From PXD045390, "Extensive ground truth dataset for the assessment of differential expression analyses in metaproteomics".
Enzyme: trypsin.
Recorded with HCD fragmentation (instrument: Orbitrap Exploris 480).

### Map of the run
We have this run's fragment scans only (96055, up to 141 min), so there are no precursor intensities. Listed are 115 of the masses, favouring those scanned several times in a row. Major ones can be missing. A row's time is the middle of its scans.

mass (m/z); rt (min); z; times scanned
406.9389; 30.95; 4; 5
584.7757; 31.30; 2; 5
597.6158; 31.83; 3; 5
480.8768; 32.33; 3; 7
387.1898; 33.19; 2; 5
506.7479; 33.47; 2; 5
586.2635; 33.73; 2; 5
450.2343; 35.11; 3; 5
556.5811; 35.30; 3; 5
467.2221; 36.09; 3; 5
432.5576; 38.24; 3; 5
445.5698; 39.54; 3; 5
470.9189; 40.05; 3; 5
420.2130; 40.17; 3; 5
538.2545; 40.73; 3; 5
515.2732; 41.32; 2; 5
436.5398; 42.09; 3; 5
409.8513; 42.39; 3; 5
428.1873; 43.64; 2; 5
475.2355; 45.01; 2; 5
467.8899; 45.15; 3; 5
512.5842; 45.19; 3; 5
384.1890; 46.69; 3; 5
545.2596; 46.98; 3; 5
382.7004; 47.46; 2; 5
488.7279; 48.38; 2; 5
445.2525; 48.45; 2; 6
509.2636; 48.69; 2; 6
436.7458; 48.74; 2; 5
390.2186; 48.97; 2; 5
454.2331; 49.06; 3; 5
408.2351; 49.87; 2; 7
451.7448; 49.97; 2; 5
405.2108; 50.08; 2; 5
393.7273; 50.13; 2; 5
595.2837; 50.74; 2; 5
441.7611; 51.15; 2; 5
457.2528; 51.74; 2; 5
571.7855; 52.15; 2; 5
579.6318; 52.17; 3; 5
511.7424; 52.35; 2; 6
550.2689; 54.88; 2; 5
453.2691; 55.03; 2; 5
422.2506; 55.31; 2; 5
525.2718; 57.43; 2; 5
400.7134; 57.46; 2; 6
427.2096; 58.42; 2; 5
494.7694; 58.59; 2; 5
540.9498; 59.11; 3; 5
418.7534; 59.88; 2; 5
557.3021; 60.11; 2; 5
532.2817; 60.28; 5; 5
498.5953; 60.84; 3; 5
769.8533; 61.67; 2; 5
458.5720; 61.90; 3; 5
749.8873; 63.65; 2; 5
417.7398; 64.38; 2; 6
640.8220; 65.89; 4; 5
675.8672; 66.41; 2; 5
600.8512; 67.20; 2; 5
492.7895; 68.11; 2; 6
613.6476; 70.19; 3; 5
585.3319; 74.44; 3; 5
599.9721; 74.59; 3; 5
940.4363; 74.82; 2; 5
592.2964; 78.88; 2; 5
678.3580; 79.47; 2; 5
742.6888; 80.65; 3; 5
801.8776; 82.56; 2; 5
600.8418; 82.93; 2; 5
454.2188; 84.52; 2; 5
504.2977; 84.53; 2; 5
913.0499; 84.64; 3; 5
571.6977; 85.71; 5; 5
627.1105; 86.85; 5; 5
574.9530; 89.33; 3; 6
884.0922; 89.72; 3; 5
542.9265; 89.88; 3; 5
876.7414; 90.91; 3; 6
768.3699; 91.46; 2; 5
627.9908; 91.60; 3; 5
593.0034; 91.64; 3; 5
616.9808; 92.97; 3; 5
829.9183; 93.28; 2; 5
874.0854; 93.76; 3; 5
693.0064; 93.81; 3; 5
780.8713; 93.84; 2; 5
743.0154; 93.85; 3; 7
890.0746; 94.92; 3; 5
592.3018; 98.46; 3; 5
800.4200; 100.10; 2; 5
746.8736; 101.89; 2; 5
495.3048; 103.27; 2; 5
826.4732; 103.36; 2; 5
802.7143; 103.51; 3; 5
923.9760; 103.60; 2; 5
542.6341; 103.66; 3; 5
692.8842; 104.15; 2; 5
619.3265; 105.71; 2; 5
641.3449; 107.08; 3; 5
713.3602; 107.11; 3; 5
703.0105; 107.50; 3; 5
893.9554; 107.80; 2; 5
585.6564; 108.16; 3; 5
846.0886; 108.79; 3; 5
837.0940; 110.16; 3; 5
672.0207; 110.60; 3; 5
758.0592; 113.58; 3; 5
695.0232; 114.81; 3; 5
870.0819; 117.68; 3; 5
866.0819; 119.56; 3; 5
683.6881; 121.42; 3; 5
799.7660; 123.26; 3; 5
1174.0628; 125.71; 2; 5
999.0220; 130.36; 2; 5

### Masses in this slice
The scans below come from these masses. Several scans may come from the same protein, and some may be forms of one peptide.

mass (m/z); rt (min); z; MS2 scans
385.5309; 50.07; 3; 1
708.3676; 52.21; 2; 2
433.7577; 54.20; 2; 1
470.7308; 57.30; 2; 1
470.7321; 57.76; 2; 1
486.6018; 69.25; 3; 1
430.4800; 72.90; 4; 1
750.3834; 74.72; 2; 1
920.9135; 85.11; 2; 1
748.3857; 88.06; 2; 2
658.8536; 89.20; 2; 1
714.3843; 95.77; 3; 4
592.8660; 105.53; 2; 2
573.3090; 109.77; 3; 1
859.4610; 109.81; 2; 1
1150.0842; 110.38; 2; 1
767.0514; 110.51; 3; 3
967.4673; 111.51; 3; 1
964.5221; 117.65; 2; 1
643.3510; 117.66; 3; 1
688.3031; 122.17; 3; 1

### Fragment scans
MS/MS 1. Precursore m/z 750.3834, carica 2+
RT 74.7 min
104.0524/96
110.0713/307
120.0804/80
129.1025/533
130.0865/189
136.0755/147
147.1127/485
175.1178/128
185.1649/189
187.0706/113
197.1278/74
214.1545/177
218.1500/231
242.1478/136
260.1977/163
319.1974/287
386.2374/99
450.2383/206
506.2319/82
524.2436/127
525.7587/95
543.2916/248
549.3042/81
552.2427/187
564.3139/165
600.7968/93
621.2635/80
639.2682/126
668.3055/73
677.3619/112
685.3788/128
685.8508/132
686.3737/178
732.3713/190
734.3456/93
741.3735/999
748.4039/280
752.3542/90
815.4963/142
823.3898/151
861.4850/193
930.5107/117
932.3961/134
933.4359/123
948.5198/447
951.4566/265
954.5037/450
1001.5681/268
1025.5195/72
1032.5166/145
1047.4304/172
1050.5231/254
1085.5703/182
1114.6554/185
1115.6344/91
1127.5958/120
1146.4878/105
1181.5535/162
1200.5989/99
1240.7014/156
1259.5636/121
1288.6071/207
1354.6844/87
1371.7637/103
Explained peaks:
ion	m/z
precursor-H2O++	741.37
y1-H2O	129.10
y1	147.11
y9	948.52
immonium H	110.07
y3	319.20
y7	748.40
b9	951.46
b10	1050.52
y10++	543.29
y2	218.15
y4	450.24
y8	861.49
y1-NH3	130.09
b5	552.24
y10	1085.57
b11	1181.55
b8	823.39
b10-H2O	1032.52
y13++	685.85
a5	524.24
b6	639.27
b9-H2O	933.44
y9-H2O	930.51
b2	187.07
y6	677.36
y11	1200.60
immonium M	104.05
b10++	525.76
b7-H2O	734.35
y11++	600.80
b7	752.35
y5	549.30
b6-H2O	621.26
Suggested sequence: EGLDHSLAQVMTAK [confident]
From: CBS domain-containing protein (RL2534, Q1MGA1, Rhizobium johnstonii)

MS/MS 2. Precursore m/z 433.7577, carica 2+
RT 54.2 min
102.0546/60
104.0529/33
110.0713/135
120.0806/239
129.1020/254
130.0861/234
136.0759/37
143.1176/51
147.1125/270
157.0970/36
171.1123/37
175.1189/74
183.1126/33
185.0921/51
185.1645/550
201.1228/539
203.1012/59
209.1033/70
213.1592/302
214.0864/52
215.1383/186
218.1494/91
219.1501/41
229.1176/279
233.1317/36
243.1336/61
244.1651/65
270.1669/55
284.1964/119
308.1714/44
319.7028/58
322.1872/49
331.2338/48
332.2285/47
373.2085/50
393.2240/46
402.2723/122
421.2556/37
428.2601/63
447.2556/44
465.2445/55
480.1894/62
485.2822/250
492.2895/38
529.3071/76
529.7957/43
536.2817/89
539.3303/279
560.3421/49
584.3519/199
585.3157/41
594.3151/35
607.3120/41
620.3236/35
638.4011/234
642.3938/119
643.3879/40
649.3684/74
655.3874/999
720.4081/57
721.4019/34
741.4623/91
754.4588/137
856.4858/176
Explained peaks:
ion	m/z
a2	201.12
y5	539.33
b2	229.12
y1	147.11
y1-H2O	129.10
y6	638.40
y1-NH3	130.09
immonium H	110.07
y4	402.27
y2	218.15
b5	536.28
b6	649.37
y6++	319.70
b7	720.41
y5++	270.17
b4	465.24
int HAI	322.19
y3	331.23
int HAIA	393.22
int VHA	308.17
int LVHA	421.26
Suggested sequence: DLVHAIAK [confident]
From: CBS domain-containing protein (RL2534, Q1MGA1, Rhizobium johnstonii)
Likely also present: IETTDVLRPEK, 3+, precursor 434.24. Ions: b2 243.13, y3 373.21, y4 529.31, y5 642.39, y6 741.46, y7 856.49

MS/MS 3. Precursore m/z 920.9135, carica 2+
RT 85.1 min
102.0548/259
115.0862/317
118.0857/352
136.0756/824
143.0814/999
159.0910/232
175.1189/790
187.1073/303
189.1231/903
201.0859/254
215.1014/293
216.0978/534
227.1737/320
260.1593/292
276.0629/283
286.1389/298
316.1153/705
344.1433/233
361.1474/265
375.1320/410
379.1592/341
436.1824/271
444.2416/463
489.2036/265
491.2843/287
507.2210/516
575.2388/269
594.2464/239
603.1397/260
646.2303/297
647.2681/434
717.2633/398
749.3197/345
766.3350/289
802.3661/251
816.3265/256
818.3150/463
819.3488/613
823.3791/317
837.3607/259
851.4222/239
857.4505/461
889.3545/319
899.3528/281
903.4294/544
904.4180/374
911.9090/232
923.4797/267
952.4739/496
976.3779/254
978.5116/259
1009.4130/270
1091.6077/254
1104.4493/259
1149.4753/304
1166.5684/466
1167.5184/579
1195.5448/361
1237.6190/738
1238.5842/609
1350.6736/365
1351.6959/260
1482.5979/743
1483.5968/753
Explained peaks:
ion	m/z
y2	189.12
immonium Y	136.08
b16 M+1	1483.60
b16	1482.60
int AED	316.12
b9-H2O	819.35
b2	216.10
b5	507.22
b7-H2O	647.27
y1	118.09
b8-NH3	749.32
b3	379.16
b13-H2O	1149.48
int DVA	286.14
y3	260.16
b8	766.34
b4	436.18
b11	1009.41
b3-H2O	361.15
b5-H2O	489.20
immonium E	102.05
b9	837.36
b6	594.25
int EDV	344.14
precursor-H2O++	911.91
Suggested sequence: NTYGASATAGDSAAEDVAAV [confident]
From: EF-hand domain-containing protein (RL3278, Q1ME60, Rhizobium johnstonii)
Likely also present: LLTYLADVTVNGHPEAK, 2+, precursor 920.99. Ions: b2 227.17, y4 444.24, b4 491.28, y11 1166.57, y12 1237.62

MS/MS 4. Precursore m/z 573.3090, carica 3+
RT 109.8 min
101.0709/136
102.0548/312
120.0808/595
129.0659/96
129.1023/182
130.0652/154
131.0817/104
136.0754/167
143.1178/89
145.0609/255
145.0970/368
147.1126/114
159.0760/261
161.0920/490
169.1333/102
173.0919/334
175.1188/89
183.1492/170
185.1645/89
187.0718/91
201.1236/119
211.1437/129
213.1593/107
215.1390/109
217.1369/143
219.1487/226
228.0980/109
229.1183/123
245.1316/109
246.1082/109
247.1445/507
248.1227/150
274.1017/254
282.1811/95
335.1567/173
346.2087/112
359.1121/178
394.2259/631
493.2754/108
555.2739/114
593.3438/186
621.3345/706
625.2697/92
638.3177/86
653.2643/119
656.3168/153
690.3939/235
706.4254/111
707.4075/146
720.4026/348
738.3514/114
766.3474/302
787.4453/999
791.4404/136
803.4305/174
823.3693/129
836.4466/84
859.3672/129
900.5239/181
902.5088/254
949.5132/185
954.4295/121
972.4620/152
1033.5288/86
Explained peaks:
ion	m/z
y6	621.33
immonium F	120.08
y4++	247.14
y7	720.40
immonium E	102.05
b2	145.06
b3	274.10
y10	949.51
y1-H2O	129.10
b7	656.32
y8	791.44
immonium Q	101.07
y1	147.11
b6	555.27
y3	346.21
a3	246.11
y4	493.28
int PLA	282.18
b7-H2O	638.32
Suggested sequence: SGEPLATIGTAVGAFAQK [confident]
From: Methionine aminopeptidase (map2, Q1MDC9, Rhizobium johnstonii)
Likely also present: FVIPPFTAVR, 2+, precursor 573.84. Ions: y1 175.12, y5 593.34, y6 690.39, y7 787.45, y8 900.52

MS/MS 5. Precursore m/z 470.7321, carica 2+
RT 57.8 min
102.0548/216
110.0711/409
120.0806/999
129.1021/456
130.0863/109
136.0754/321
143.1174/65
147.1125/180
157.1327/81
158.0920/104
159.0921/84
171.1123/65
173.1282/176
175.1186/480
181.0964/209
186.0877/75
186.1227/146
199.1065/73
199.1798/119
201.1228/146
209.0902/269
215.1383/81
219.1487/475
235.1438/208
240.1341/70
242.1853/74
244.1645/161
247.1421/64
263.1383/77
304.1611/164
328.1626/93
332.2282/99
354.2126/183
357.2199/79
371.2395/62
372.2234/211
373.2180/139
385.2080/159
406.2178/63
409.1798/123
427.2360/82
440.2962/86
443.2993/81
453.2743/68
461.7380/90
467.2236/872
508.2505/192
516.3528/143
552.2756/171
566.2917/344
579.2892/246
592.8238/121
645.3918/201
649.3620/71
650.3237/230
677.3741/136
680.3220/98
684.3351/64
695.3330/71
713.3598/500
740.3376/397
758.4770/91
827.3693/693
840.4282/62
Explained peaks:
ion	m/z
immonium F	120.08
y7	827.37
y1	175.12
y6	740.34
immonium E	102.05
a2	173.13
y4	552.28
y2	304.16
b2	201.12
y1-NH3	158.09
b3-H2O	240.13
Suggested sequence: ISGMFTER [confident]
From: CBS domain-containing protein (RL2534, Q1MGA1, Rhizobium johnstonii)
Likely also present: HAEAVAALEAIGKK, 3+, precursor 469.94. Ions: y1 147.11, y3 332.23, b4 409.18, b5 508.25, y5 516.35, b6 579.29, y6 645.39, b7 650.32, y7 758.48

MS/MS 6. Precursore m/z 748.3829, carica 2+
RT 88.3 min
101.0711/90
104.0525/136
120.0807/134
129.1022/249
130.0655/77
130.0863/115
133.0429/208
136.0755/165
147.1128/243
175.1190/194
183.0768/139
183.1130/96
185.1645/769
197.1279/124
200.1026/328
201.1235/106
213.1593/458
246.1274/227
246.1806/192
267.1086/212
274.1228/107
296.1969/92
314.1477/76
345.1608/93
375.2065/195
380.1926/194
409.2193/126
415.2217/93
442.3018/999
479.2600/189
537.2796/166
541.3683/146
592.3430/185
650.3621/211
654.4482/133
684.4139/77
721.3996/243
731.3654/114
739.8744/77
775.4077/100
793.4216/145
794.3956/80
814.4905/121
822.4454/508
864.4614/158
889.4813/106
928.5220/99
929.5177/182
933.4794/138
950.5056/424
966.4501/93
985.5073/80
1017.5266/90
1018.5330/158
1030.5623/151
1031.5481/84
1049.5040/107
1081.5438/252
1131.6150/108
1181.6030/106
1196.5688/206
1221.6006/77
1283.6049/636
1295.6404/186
Explained peaks:
ion	m/z
a2	185.16
y11	1283.60
y7	822.45
b2	213.16
y8	950.51
y9	1081.54
y6	721.40
y5	650.36
y10	1196.57
y1	175.12
y4	537.28
immonium Y	136.08
y8-NH3	933.48
immonium M	104.05
y3	409.22
b4	415.22
immonium Q	101.07
precursor-NH3++	739.87
Suggested sequence: VLSDMQTALQAYR [confident]
From: EF-hand domain-containing protein (RL3278, Q1ME60, Rhizobium johnstonii)

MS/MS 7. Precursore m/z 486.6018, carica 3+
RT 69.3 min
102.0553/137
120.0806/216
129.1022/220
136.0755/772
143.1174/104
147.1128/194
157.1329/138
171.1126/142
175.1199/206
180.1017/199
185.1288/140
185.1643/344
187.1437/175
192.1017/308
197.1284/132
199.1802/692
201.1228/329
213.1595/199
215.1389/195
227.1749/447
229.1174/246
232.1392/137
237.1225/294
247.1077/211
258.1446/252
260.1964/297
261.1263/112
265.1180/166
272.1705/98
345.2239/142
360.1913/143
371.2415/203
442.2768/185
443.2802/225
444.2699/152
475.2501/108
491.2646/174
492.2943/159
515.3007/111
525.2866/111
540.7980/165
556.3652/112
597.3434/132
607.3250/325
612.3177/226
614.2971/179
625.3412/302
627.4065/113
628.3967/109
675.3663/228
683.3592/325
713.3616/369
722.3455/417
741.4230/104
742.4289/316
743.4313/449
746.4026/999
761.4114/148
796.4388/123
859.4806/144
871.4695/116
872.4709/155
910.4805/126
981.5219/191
Explained peaks:
ion	m/z
immonium Y	136.08
y7	683.36
a2	237.12
y6	612.32
b2-H2O	247.11
y1	175.12
y10	981.52
y10++	491.26
b2	265.12
y11++	540.80
b3-H2O	360.19
y2	232.14
y12++	597.34
y9	910.48
y8	796.44
y5	525.29
Suggested sequence: YTLVANLASHGVGR [confident]
From: Methionine aminopeptidase (map2, Q1MDC9, Rhizobium johnstonii)

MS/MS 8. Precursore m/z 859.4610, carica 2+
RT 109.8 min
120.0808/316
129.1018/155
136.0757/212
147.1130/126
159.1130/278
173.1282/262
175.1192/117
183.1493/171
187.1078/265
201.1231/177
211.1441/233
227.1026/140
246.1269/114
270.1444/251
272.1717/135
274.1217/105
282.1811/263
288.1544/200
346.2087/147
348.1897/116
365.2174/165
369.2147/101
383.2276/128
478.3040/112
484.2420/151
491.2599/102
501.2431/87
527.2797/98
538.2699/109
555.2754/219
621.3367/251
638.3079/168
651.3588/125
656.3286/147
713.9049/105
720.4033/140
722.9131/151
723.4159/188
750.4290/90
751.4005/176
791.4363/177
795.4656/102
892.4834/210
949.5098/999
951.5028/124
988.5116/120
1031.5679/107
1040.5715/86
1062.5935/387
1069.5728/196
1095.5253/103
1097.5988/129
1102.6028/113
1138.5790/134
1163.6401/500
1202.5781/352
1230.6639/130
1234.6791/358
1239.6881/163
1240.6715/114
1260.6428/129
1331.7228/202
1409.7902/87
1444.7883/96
The same neutral mass as scan 4, at another charge and at about the same time. The peaks in common include that scan's b6, b7, y1, y3, y6, y7, y8 and y10.
Explained peaks:
ion	m/z
y10	949.51
y12	1163.64
y11	1062.59
y13	1234.68
immonium F	120.08
int PLA	282.18
y6	621.34
int PL	211.14
b6	555.28
y9	892.48
y15++ M+1	723.42
y8	791.44
b8-H2O	751.40
int PL-CO	183.15
b7-H2O	638.31
y1-H2O	129.10
y15++	722.91
b5	484.24
y3	346.21
b7	656.33
y7	720.40
int EP	227.10
b12	1097.60
int PLAT	383.23
y1	147.11
y15-H2O++	713.90
a6	527.28
Suggested sequence: SGEPLATIGTAVGAFAQK [confident]
From: Methionine aminopeptidase (map2, Q1MDC9, Rhizobium johnstonii)

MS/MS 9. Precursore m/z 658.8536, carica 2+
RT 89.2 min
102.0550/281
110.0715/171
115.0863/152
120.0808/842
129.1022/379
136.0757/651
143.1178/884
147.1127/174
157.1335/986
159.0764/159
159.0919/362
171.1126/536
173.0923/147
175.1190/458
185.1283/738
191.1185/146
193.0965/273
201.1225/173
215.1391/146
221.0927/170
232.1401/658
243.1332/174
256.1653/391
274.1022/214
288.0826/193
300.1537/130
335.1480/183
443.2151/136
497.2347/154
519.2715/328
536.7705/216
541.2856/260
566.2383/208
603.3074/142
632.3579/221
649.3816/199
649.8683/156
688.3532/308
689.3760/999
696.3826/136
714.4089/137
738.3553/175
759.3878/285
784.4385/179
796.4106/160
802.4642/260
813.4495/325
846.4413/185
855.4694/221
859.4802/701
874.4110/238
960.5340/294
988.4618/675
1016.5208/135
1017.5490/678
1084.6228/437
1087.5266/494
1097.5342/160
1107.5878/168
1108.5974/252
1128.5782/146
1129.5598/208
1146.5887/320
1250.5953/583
Explained peaks:
ion	m/z
y6	689.38
a2	143.12
y8	859.48
y10	1017.55
b2	171.11
y1	175.12
y4	519.27
y11	1146.59
y9	960.53
immonium E	102.06
y7	802.46
y5	632.36
y11-NH3	1129.56
y2	335.15
b6-H2O	497.23
y11-H2O	1128.58
b3	300.15
Suggested sequence: GIEGTGLGLAIC(cam)R [confident]
From: histidine kinase (RL0673, Q1MLI6, Rhizobium johnstonii)

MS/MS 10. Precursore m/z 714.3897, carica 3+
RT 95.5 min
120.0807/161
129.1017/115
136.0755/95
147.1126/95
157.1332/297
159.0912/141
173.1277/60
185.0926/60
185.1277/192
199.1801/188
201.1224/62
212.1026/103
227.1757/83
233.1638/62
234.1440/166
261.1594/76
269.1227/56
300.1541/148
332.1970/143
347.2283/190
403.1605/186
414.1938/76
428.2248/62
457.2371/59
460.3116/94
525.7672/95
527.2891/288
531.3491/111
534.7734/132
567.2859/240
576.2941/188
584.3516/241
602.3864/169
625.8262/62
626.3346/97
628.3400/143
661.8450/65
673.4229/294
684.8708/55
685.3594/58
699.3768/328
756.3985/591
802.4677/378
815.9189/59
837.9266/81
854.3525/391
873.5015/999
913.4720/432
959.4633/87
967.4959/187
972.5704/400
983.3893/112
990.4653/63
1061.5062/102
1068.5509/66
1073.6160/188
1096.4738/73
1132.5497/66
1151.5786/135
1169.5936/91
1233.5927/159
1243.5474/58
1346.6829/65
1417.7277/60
Explained peaks:
ion	m/z
y9	873.50
b8	756.40
y10	972.57
y8	802.47
b7	699.38
int AI-CO	157.13
y7	673.42
b5	527.29
int AI	185.13
y3	347.23
b12-H2O++	576.29
y11	1073.62
b10	967.50
y6	602.39
y2	234.14
int VAE	300.15
b6	628.34
b12-H2O	1151.58
b11++	534.77
y1-H2O	129.10
y5	531.35
int PN	212.10
y1	147.11
b11-H2O++	525.77
y4	460.31
b12	1169.59
b11	1068.55
int VT	201.12
b4	428.22
b13-H2O++	625.83
int VT-CO	173.13
int GPN	269.12
y14-NH3++	684.87
Suggested sequence: GRDVVTAGPNTTVAEAAAILSK [confident]
From: CBS domain-containing protein (RL2534, Q1MGA1, Rhizobium johnstonii)
Likely also present: ILNESGLAITAADDLDDAAKK, 3+, precursor 715.38. Ions: b2 227.18, y9 990.47, y10 1061.51, y11 1132.55, y12 1233.59, y13 1346.68

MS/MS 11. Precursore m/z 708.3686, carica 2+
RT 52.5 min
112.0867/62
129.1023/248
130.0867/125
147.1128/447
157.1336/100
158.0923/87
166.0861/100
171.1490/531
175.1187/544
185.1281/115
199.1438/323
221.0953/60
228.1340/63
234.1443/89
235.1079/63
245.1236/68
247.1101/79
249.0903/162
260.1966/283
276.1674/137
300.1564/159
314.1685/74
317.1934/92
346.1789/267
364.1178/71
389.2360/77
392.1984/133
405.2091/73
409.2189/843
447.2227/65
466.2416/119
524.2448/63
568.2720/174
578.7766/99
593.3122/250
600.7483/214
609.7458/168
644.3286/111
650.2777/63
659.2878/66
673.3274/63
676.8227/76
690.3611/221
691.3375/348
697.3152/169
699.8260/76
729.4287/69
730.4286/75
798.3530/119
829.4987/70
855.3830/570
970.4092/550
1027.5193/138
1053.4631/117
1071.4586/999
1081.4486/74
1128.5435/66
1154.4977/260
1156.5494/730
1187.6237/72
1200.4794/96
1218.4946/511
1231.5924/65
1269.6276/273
Explained peaks:
ion	m/z
b10	1156.55
y1	147.11
y2	260.20
b11	1269.63
y1-H2O	129.10
int AEV	300.16
b9	1027.52
y1-NH3	130.09
b2	185.13
a2	157.13
b10++	578.78
y3	389.24
b3	314.17
b7-H2O++	405.21
a10	1128.54
immonium R-NH3	112.09
Suggested sequence: IAEVEREAEEIK [probable]
From: CBS domain-containing protein (RL2534, Q1MGA1, Rhizobium johnstonii)
Likely also present: VVM(ox)TDGTEYETR, 2+, precursor 708.82. Ions: y1 175.12, b2 199.14, y2 276.17, b3 346.18, y4 568.27, y5 697.32, y7 855.38, y8 970.41, y9 1071.46, y10 1218.49

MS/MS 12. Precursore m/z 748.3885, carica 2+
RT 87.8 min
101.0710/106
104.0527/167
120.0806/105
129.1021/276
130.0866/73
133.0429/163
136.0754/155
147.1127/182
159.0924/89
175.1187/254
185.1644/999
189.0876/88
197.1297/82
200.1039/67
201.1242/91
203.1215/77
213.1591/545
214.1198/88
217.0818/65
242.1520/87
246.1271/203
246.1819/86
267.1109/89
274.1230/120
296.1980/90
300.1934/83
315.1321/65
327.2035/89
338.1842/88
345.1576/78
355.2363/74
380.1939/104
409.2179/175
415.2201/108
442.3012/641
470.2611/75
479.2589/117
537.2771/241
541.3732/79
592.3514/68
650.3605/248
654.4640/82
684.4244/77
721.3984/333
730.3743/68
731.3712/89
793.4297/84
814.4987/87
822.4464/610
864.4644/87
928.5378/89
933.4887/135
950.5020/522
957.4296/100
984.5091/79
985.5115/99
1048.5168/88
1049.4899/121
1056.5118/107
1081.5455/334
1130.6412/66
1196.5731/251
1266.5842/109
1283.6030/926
Same precursor as scan 6 and at about the same time. Recurring here: scan 6's y4, y5, y6, y7, y8, y9, y10 and y11.
Explained peaks:
ion	m/z
a2	185.16
y11	1283.60
y7	822.45
b2	213.16
y8	950.50
y9	1081.55
y6	721.40
y1	175.12
y10	1196.57
y5	650.36
y4	537.28
y3	409.22
immonium M	104.05
immonium Y	136.08
y11-NH3	1266.58
b4	415.22
immonium Q	101.07
int LS	201.12
y2	338.18
int LQ	242.15
b3	300.19
int QA	200.10
Suggested sequence: VLSDMQTALQAYR [probable]
From: EF-hand domain-containing protein (RL3278, Q1ME60, Rhizobium johnstonii)
Likely also present: EHLVISNASC(cam)TTNC(cam)LVPVVK, 3+, precursor 747.72. Ions: y1 147.11, y2 246.18, b2 267.11, b3 380.19, y4 442.30, b4 479.26, y5 541.37

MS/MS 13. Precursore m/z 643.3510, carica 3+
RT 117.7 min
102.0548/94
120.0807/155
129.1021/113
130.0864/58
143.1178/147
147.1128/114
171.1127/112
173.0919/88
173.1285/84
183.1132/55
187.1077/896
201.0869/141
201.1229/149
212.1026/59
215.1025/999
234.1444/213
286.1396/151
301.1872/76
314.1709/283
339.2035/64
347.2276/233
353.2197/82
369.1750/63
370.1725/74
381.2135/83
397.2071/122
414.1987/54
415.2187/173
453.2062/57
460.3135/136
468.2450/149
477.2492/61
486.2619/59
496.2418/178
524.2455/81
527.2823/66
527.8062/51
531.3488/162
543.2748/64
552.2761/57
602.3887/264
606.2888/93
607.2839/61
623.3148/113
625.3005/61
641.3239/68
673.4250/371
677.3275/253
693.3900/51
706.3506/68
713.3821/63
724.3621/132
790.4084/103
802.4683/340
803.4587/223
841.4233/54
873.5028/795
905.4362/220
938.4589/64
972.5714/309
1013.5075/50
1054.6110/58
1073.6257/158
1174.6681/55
Compared with scan 10, this peptide measures about 213.12 Da lighter. Recurring here: scan 10's y4, y5, y6, y7, y8, y9, y10 and y11. Shifted by that mass: scan 10's b4 to 215.10 (b2 here), b5 to 314.17 (b3 here), b6 to 415.22 (b4 here), b8 to 543.27 (b6 here).
Explained peaks:
ion	m/z
b2	215.10
a2	187.11
y9	873.50
y7	673.43
y8	802.47
y10	972.57
b3	314.17
y6	602.39
y3	347.23
y2	234.14
b4	415.22
y5	531.35
y11	1073.63
int VT	201.12
b5-H2O	468.25
int VA-CO	143.12
int AE	201.09
y4	460.31
b4-H2O	397.21
y1	147.11
y1-H2O	129.10
int VA	171.11
immonium E	102.05
int TA	173.09
int VT-CO	173.13
int GPNT	370.17
b6	543.27
b10-H2O	938.46
y15-NH3++	713.38
int PN	212.10
y1-NH3	130.09
int VT-H2O	183.11
y12	1174.67
int PNTT	414.20
y14++	693.39
Suggested sequence: DVVTAGPNTTVAEAAAILSK [confident]
From: CBS domain-containing protein (RL2534, Q1MGA1, Rhizobium johnstonii)

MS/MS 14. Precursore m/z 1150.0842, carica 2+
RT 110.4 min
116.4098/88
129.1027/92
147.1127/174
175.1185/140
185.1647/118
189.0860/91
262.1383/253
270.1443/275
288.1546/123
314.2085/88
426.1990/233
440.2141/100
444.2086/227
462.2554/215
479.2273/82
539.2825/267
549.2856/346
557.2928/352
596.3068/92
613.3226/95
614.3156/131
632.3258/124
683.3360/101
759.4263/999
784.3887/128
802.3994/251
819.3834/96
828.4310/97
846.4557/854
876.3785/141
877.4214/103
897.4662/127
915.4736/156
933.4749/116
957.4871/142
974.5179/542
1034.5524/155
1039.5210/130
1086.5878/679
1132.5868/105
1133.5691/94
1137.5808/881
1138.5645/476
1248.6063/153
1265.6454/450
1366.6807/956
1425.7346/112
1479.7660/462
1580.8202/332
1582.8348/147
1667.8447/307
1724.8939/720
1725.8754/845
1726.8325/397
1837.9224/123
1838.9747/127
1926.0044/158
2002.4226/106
Explained peaks:
ion	m/z
y7	759.43
y12	1366.68
y10	1137.58
y8	846.46
y16	1724.89
y9	974.52
y13	1479.77
y11	1265.65
b6-H2O	557.29
y5	549.29
y14	1580.82
y15	1667.84
b3-H2O	270.14
y2	262.14
b9-H2O	802.40
b5-H2O	444.21
y4	462.26
y1	147.11
b10-H2O	915.47
b11	1034.55
y11-NH3	1248.61
y9-NH3	957.49
b7-H2O	614.32
b7	632.33
b3	288.15
b18	1837.92
b10	933.47
y8-H2O	828.43
int PLSSLD	613.32
y1-H2O	129.10
b2	189.09
Suggested sequence: TSVSSLGSTLTQYQSPLSSLDK [confident]
From: EF-hand domain-containing protein (RL3278, Q1ME60, Rhizobium johnstonii)

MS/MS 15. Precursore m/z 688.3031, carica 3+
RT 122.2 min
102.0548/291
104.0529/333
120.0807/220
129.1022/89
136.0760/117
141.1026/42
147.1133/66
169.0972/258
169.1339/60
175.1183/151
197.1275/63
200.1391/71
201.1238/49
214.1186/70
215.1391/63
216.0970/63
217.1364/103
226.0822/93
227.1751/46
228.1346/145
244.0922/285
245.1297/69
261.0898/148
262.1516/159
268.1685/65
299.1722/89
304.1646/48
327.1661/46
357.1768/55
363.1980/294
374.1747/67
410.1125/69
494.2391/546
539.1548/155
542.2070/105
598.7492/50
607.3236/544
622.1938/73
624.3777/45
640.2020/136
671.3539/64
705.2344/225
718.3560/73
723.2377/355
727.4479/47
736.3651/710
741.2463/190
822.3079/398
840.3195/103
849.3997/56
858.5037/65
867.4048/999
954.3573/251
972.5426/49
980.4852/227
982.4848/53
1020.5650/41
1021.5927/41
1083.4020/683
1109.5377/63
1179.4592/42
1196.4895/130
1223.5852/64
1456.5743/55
Explained peaks:
ion	m/z
y7	867.40
y6	736.37
b9	1083.40
y4	494.24
y5	607.32
b7-H2O	822.31
b6-H2O	723.24
immonium M	104.05
y3	363.20
immonium E	102.05
int NE	244.09
b8	954.36
y8	980.49
b6	741.25
y2	262.15
b4	539.15
y1	175.12
int ME	261.09
b5	640.20
b10	1196.49
b9++	542.21
b7	840.32
int LM-CO	217.14
int NE-H2O	226.08
b5-H2O	622.19
y6-H2O	718.36
int VN	214.12
int LM	245.13
b3	410.11
int ELM	374.17
y10	1223.59
int NE-CO	216.10
y9	1109.54
y7-H2O	849.40
int NEL	357.18
b12	1456.57
b10++	598.75
int TV	201.12
y5++	304.16
b10-NH3	1179.46
Suggested sequence: C(pyrocam)HEETTVNELMELMTSR [likely]
From: CBS domain-containing protein (RL2534, Q1MGA1, Rhizobium johnstonii), if the peptide is right

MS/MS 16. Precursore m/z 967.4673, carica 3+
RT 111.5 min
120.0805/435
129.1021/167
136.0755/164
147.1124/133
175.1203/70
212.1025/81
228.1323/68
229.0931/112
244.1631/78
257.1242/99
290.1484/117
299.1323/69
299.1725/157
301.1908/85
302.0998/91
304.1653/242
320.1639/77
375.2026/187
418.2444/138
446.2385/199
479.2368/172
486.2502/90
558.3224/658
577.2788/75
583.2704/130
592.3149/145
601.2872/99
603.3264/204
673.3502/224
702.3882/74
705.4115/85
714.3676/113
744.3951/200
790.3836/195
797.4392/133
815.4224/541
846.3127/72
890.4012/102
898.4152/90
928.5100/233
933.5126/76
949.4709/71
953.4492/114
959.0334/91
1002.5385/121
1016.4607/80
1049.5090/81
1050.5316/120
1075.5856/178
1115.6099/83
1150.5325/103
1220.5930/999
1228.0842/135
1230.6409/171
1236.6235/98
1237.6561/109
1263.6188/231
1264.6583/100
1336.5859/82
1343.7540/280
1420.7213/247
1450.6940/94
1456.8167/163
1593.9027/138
Explained peaks:
ion	m/z
y5	558.32
y8	815.42
immonium F	120.08
b3	304.17
y9	928.51
y6	673.35
y7	744.40
b5	446.24
b4	375.20
y10	1075.59
a2	129.10
a5	418.24
y1	147.11
int FAA	290.15
b6	577.28
int PNS	299.13
Suggested sequence: GVFAAMDTDGDGKLTESEFLAADPNSIK as its M+1 isotope [probable]
From: EF-hand domain-containing protein (RL3278, Q1ME60, Rhizobium johnstonii)

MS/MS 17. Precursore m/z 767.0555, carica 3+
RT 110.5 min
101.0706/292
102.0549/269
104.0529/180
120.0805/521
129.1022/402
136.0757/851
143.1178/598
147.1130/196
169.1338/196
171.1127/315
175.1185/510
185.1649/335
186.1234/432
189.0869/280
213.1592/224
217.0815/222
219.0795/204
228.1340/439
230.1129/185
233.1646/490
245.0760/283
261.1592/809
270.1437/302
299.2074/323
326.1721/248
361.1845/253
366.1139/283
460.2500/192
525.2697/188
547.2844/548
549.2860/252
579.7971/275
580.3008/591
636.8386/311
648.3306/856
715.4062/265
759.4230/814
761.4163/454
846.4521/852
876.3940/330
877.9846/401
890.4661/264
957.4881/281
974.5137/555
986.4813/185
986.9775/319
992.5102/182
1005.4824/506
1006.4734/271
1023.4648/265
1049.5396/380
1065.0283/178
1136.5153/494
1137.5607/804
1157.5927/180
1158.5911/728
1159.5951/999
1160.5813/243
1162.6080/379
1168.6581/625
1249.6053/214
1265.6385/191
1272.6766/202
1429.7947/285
Same neutral mass as scan 14, in a different charge state and at about the same time. Recurring here: that scan's b2, y1, y5, y7, y8, y9, y10 and y11.
Explained peaks:
ion	m/z
y8	846.45
immonium Y	136.08
y7	759.42
y10	1137.56
y9	974.51
y1-H2O	129.10
b12	1162.61
b3-H2O	270.14
immonium Q	101.07
y9-NH3	957.49
b2	189.09
y5	549.29
y1	147.11
y11	1265.64
Suggested sequence: TSVSSLGSTLTQYQSPLSSLDK [probable]
From: EF-hand domain-containing protein (RL3278, Q1ME60, Rhizobium johnstonii)
Likely also present: GLGVAEVSHQAIMDELTSVADR, 3+, precursor 766.72. Ions: b2 171.11, y1 175.12, b3 228.13, y3 361.18, y4 460.25, y5 547.28, y6 648.33, y7 761.42, y9 1005.48, b11 1049.54, y11 1249.61

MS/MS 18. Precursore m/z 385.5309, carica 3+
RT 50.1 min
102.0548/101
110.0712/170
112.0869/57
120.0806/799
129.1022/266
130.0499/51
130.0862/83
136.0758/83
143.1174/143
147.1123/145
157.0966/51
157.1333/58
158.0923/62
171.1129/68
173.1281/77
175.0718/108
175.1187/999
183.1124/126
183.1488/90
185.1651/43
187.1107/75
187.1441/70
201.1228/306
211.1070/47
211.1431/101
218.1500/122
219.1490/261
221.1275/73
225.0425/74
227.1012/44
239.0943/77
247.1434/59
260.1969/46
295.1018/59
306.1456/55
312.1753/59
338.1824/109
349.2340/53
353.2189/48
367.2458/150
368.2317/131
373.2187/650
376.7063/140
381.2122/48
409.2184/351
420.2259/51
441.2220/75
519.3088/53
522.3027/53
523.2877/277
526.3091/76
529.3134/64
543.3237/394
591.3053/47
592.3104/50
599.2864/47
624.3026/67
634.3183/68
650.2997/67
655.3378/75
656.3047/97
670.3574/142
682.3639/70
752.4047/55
Explained peaks:
ion	m/z
y1	175.12
immonium H	110.07
y6++	376.71
a2	175.07
immonium E	102.05
y4	526.31
y1-NH3	158.09
y2	312.18
immonium R-NH3	112.09
y6	752.40
y7++	420.23
Suggested sequence: DSLSPETLHR [likely]
From: histidine kinase (RL0673, Q1MLI6, Rhizobium johnstonii), if the peptide is right

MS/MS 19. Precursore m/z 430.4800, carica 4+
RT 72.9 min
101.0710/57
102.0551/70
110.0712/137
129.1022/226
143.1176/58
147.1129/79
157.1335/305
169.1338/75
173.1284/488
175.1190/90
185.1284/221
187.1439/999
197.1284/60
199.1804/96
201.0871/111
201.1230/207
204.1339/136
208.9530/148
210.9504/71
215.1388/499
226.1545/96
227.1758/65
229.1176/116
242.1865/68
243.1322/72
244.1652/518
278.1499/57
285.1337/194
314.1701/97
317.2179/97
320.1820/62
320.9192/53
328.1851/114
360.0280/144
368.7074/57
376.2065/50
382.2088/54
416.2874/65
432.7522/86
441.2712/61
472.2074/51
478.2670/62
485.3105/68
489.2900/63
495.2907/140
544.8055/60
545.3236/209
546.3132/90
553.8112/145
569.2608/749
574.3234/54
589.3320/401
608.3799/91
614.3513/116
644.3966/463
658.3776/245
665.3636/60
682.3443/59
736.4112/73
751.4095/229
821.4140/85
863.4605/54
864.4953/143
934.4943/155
Explained peaks: no assignments
Suggested sequence: no confident match
Some peaks fit a peptide that may have been co-isolated: IAEILHEAGLPK, 3+, precursor 430.92. Ions: y1 147.11, b2 185.13, y2 244.17, b3 314.17, y5 485.31, y6 614.35, y7 751.41, y8 864.50, b9 934.49

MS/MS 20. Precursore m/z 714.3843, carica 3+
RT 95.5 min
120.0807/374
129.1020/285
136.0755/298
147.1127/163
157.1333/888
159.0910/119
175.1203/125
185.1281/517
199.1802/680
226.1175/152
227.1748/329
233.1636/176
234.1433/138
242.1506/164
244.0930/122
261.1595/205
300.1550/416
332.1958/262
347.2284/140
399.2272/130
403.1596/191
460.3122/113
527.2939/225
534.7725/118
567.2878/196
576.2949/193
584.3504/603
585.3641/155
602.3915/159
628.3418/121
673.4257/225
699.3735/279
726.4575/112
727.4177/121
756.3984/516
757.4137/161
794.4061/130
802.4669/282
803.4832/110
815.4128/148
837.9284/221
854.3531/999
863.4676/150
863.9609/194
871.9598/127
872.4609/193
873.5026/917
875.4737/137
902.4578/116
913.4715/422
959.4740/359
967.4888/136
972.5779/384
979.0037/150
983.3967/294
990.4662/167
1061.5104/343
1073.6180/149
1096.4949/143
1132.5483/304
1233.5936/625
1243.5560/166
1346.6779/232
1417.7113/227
Same precursor as scan 10 and at about the same time. Shared peaks include that scan's y3, y4, y6, y7, y8, y9, y10 and y11.
Explained peaks:
ion	m/z
y9	873.50
b8	756.40
int VAE	300.16
y10	972.58
y1-H2O	129.10
y8	802.47
b7	699.37
b5	527.29
y7	673.43
b12-H2O++	576.29
y1	147.11
y16++	757.41
y6	602.39
y6-NH3	585.36
int AGP	226.12
y11	1073.62
y3	347.23
y2	234.14
b10	967.49
b6	628.34
b11++	534.77
y4	460.31
Suggested sequence: GRDVVTAGPNTTVAEAAAILSK [probable]
From: CBS domain-containing protein (RL2534, Q1MGA1, Rhizobium johnstonii)
Likely also present: ILNESGLAITAADDLDDAAKK, 3+, precursor 715.38. Ions: b2 227.17, y9 990.47, y10 1061.51, y11 1132.55, y12 1233.59, y13 1346.68, y14 1417.71

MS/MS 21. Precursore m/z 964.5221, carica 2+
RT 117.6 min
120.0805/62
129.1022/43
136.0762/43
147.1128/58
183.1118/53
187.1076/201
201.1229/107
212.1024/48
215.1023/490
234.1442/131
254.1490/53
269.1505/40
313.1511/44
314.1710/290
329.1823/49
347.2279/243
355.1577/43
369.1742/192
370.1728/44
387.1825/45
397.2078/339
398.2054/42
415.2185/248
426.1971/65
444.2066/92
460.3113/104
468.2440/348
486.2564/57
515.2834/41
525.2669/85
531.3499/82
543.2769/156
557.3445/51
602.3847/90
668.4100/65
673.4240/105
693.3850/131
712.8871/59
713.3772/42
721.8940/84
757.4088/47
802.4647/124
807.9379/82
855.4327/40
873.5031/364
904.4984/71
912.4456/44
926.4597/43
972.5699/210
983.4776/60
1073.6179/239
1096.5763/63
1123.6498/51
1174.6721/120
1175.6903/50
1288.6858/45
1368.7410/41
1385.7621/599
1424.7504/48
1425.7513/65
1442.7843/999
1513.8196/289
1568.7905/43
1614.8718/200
Same neutral mass as scan 13, at another charge and at about the same time. The peaks in common include that scan's y6, y7, y8, y9, y10, y11, y12 and y14++.
Explained peaks:
ion	m/z
y15	1442.78
y14	1385.76
b2	215.10
y9	873.50
b5-H2O	468.24
b4-H2O	397.21
b3	314.17
y16	1513.82
b4	415.22
y3	347.23
y11	1073.62
y10	972.57
a2	187.11
y17	1614.87
b6	543.28
y2	234.14
y14++	693.39
y8	802.46
y12	1174.67
int VT	201.12
y7	673.42
y4	460.31
y6	602.38
b6-H2O	525.27
y15++	721.89
y17++	807.94
y5	531.35
y15-NH3	1425.75
y15-H2O++	712.89
y1	147.11
b5	486.26
int VT-H2O	183.11
int VTAG	329.18
int PN	212.10
y16++	757.41
int PNT	313.15
int GPNT	370.17
y1-H2O	129.10
y15-NH3++	713.38
y14-NH3	1368.74
a6	515.28
Suggested sequence: DVVTAGPNTTVAEAAAILSK [confident]
From: CBS domain-containing protein (RL2534, Q1MGA1, Rhizobium johnstonii)

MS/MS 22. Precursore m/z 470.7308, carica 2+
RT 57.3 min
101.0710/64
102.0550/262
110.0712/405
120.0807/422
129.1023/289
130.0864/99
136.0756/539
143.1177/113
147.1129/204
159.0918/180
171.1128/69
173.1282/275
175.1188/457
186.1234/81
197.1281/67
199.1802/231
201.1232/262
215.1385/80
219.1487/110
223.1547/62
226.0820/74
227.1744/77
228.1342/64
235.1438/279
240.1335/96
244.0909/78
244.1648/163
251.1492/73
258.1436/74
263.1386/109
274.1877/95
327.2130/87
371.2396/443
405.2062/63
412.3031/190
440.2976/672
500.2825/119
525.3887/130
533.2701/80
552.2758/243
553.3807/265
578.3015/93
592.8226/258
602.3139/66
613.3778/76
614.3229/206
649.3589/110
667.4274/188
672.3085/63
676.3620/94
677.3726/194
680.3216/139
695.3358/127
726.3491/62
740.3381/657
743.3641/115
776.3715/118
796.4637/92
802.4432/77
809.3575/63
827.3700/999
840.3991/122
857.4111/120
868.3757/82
Same precursor as scan 5 and at about the same time. Shared peaks include that scan's b2, y1, y4, y6 and y7.
Explained peaks:
ion	m/z
y7	827.37
y6	740.34
y1	175.12
immonium F	120.08
a2	173.13
immonium E	102.06
b2	201.12
y4	552.28
b3-H2O	240.13
b3	258.14
y3	405.21
y7-H2O	809.36
Suggested sequence: ISGMFTER [confident]
From: CBS domain-containing protein (RL2534, Q1MGA1, Rhizobium johnstonii)

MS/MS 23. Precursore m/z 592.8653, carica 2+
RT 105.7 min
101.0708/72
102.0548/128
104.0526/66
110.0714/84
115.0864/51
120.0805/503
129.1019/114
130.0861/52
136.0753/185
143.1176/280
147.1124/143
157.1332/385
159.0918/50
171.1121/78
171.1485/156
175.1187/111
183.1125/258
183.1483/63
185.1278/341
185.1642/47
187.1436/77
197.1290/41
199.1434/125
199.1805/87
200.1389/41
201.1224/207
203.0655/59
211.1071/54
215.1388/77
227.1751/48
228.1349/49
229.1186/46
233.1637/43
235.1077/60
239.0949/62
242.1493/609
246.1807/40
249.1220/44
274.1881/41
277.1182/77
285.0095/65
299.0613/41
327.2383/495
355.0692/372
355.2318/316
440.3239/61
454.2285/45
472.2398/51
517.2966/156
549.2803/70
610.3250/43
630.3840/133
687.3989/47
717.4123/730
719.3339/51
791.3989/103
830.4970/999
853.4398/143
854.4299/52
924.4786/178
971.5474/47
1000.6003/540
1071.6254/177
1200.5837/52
Explained peaks:
ion	m/z
y8	830.50
y7	717.41
b3	242.15
y10	1000.60
y3-H2O	327.24
a2	157.13
b2	185.13
b4	355.23
int GI-CO	143.12
int IS-H2O	183.11
int IS	201.12
y5	517.30
int VV-CO	171.15
y1	147.11
y6	630.38
int VV	199.14
y1-H2O	129.10
int II-CO	199.18
int GI	171.11
y1-NH3	130.09
int II	227.18
y2	246.18
Suggested sequence: LAGIISIGDVVK [confident]
From: CBS domain-containing protein (RL2534, Q1MGA1, Rhizobium johnstonii)

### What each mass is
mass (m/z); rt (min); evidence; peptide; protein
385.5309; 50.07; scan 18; DSLSPETLHR (uncertain); histidine kinase (Q1MLI6), if the peptide is right
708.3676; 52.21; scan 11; IAEVEREAEEIK; CBS domain-containing protein (Q1MGA1)
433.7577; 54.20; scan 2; DLVHAIAK; CBS domain-containing protein (Q1MGA1)
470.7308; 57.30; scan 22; ISGMFTER; CBS domain-containing protein (Q1MGA1)
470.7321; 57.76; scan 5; ISGMFTER; CBS domain-containing protein (Q1MGA1)
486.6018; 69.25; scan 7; YTLVANLASHGVGR; map2
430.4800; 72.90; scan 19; no label; -
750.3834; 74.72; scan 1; EGLDHSLAQVMTAK; CBS domain-containing protein (Q1MGA1)
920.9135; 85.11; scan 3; NTYGASATAGDSAAEDVAAV; EF-hand domain-containing protein (Q1ME60)
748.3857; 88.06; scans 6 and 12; VLSDMQTALQAYR; EF-hand domain-containing protein (Q1ME60)
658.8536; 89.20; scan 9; GIEGTGLGLAIC(cam)R; histidine kinase (Q1MLI6)
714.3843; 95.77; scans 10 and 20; GRDVVTAGPNTTVAEAAAILSK; CBS domain-containing protein (Q1MGA1)
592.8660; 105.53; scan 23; LAGIISIGDVVK; CBS domain-containing protein (Q1MGA1)
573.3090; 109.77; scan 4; SGEPLATIGTAVGAFAQK; map2
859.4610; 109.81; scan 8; SGEPLATIGTAVGAFAQK; map2
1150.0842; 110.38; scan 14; TSVSSLGSTLTQYQSPLSSLDK; EF-hand domain-containing protein (Q1ME60)
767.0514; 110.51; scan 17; TSVSSLGSTLTQYQSPLSSLDK; EF-hand domain-containing protein (Q1ME60)
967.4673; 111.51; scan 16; GVFAAMDTDGDGKLTESEFLAADPNSIK as its M+1 isotope; EF-hand domain-containing protein (Q1ME60)
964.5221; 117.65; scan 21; DVVTAGPNTTVAEAAAILSK; CBS domain-containing protein (Q1MGA1)
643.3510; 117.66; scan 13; DVVTAGPNTTVAEAAAILSK; CBS domain-containing protein (Q1MGA1)
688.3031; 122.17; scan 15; C(pyrocam)HEETTVNELMELMTSR (uncertain); CBS domain-containing protein (Q1MGA1), if the peptide is right

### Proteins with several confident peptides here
- Scans 1, 2, 5, 10, 11, 13, 20, 21, 22 and 23: 7 peptides of CBS domain-containing protein (RL2534, Q1MGA1, Rhizobium johnstonii). These scans cover residues 13-34, 49-64, 68-81, 114-125 and 128-139 of its 144 residues. Scan 15 may belong here too.
- Scans 3, 6, 12, 14, 16 and 17: 4 peptides of EF-hand domain-containing protein (RL3278, Q1ME60, Rhizobium johnstonii). These scans cover residues 2-23, 88-115 and 127-159 of its 159 residues.
- Scans 4, 7 and 8: 2 peptides of Methionine aminopeptidase (map2, Q1MDC9, Rhizobium johnstonii). These scans cover residues 138-155 and 158-171 of its 252 residues.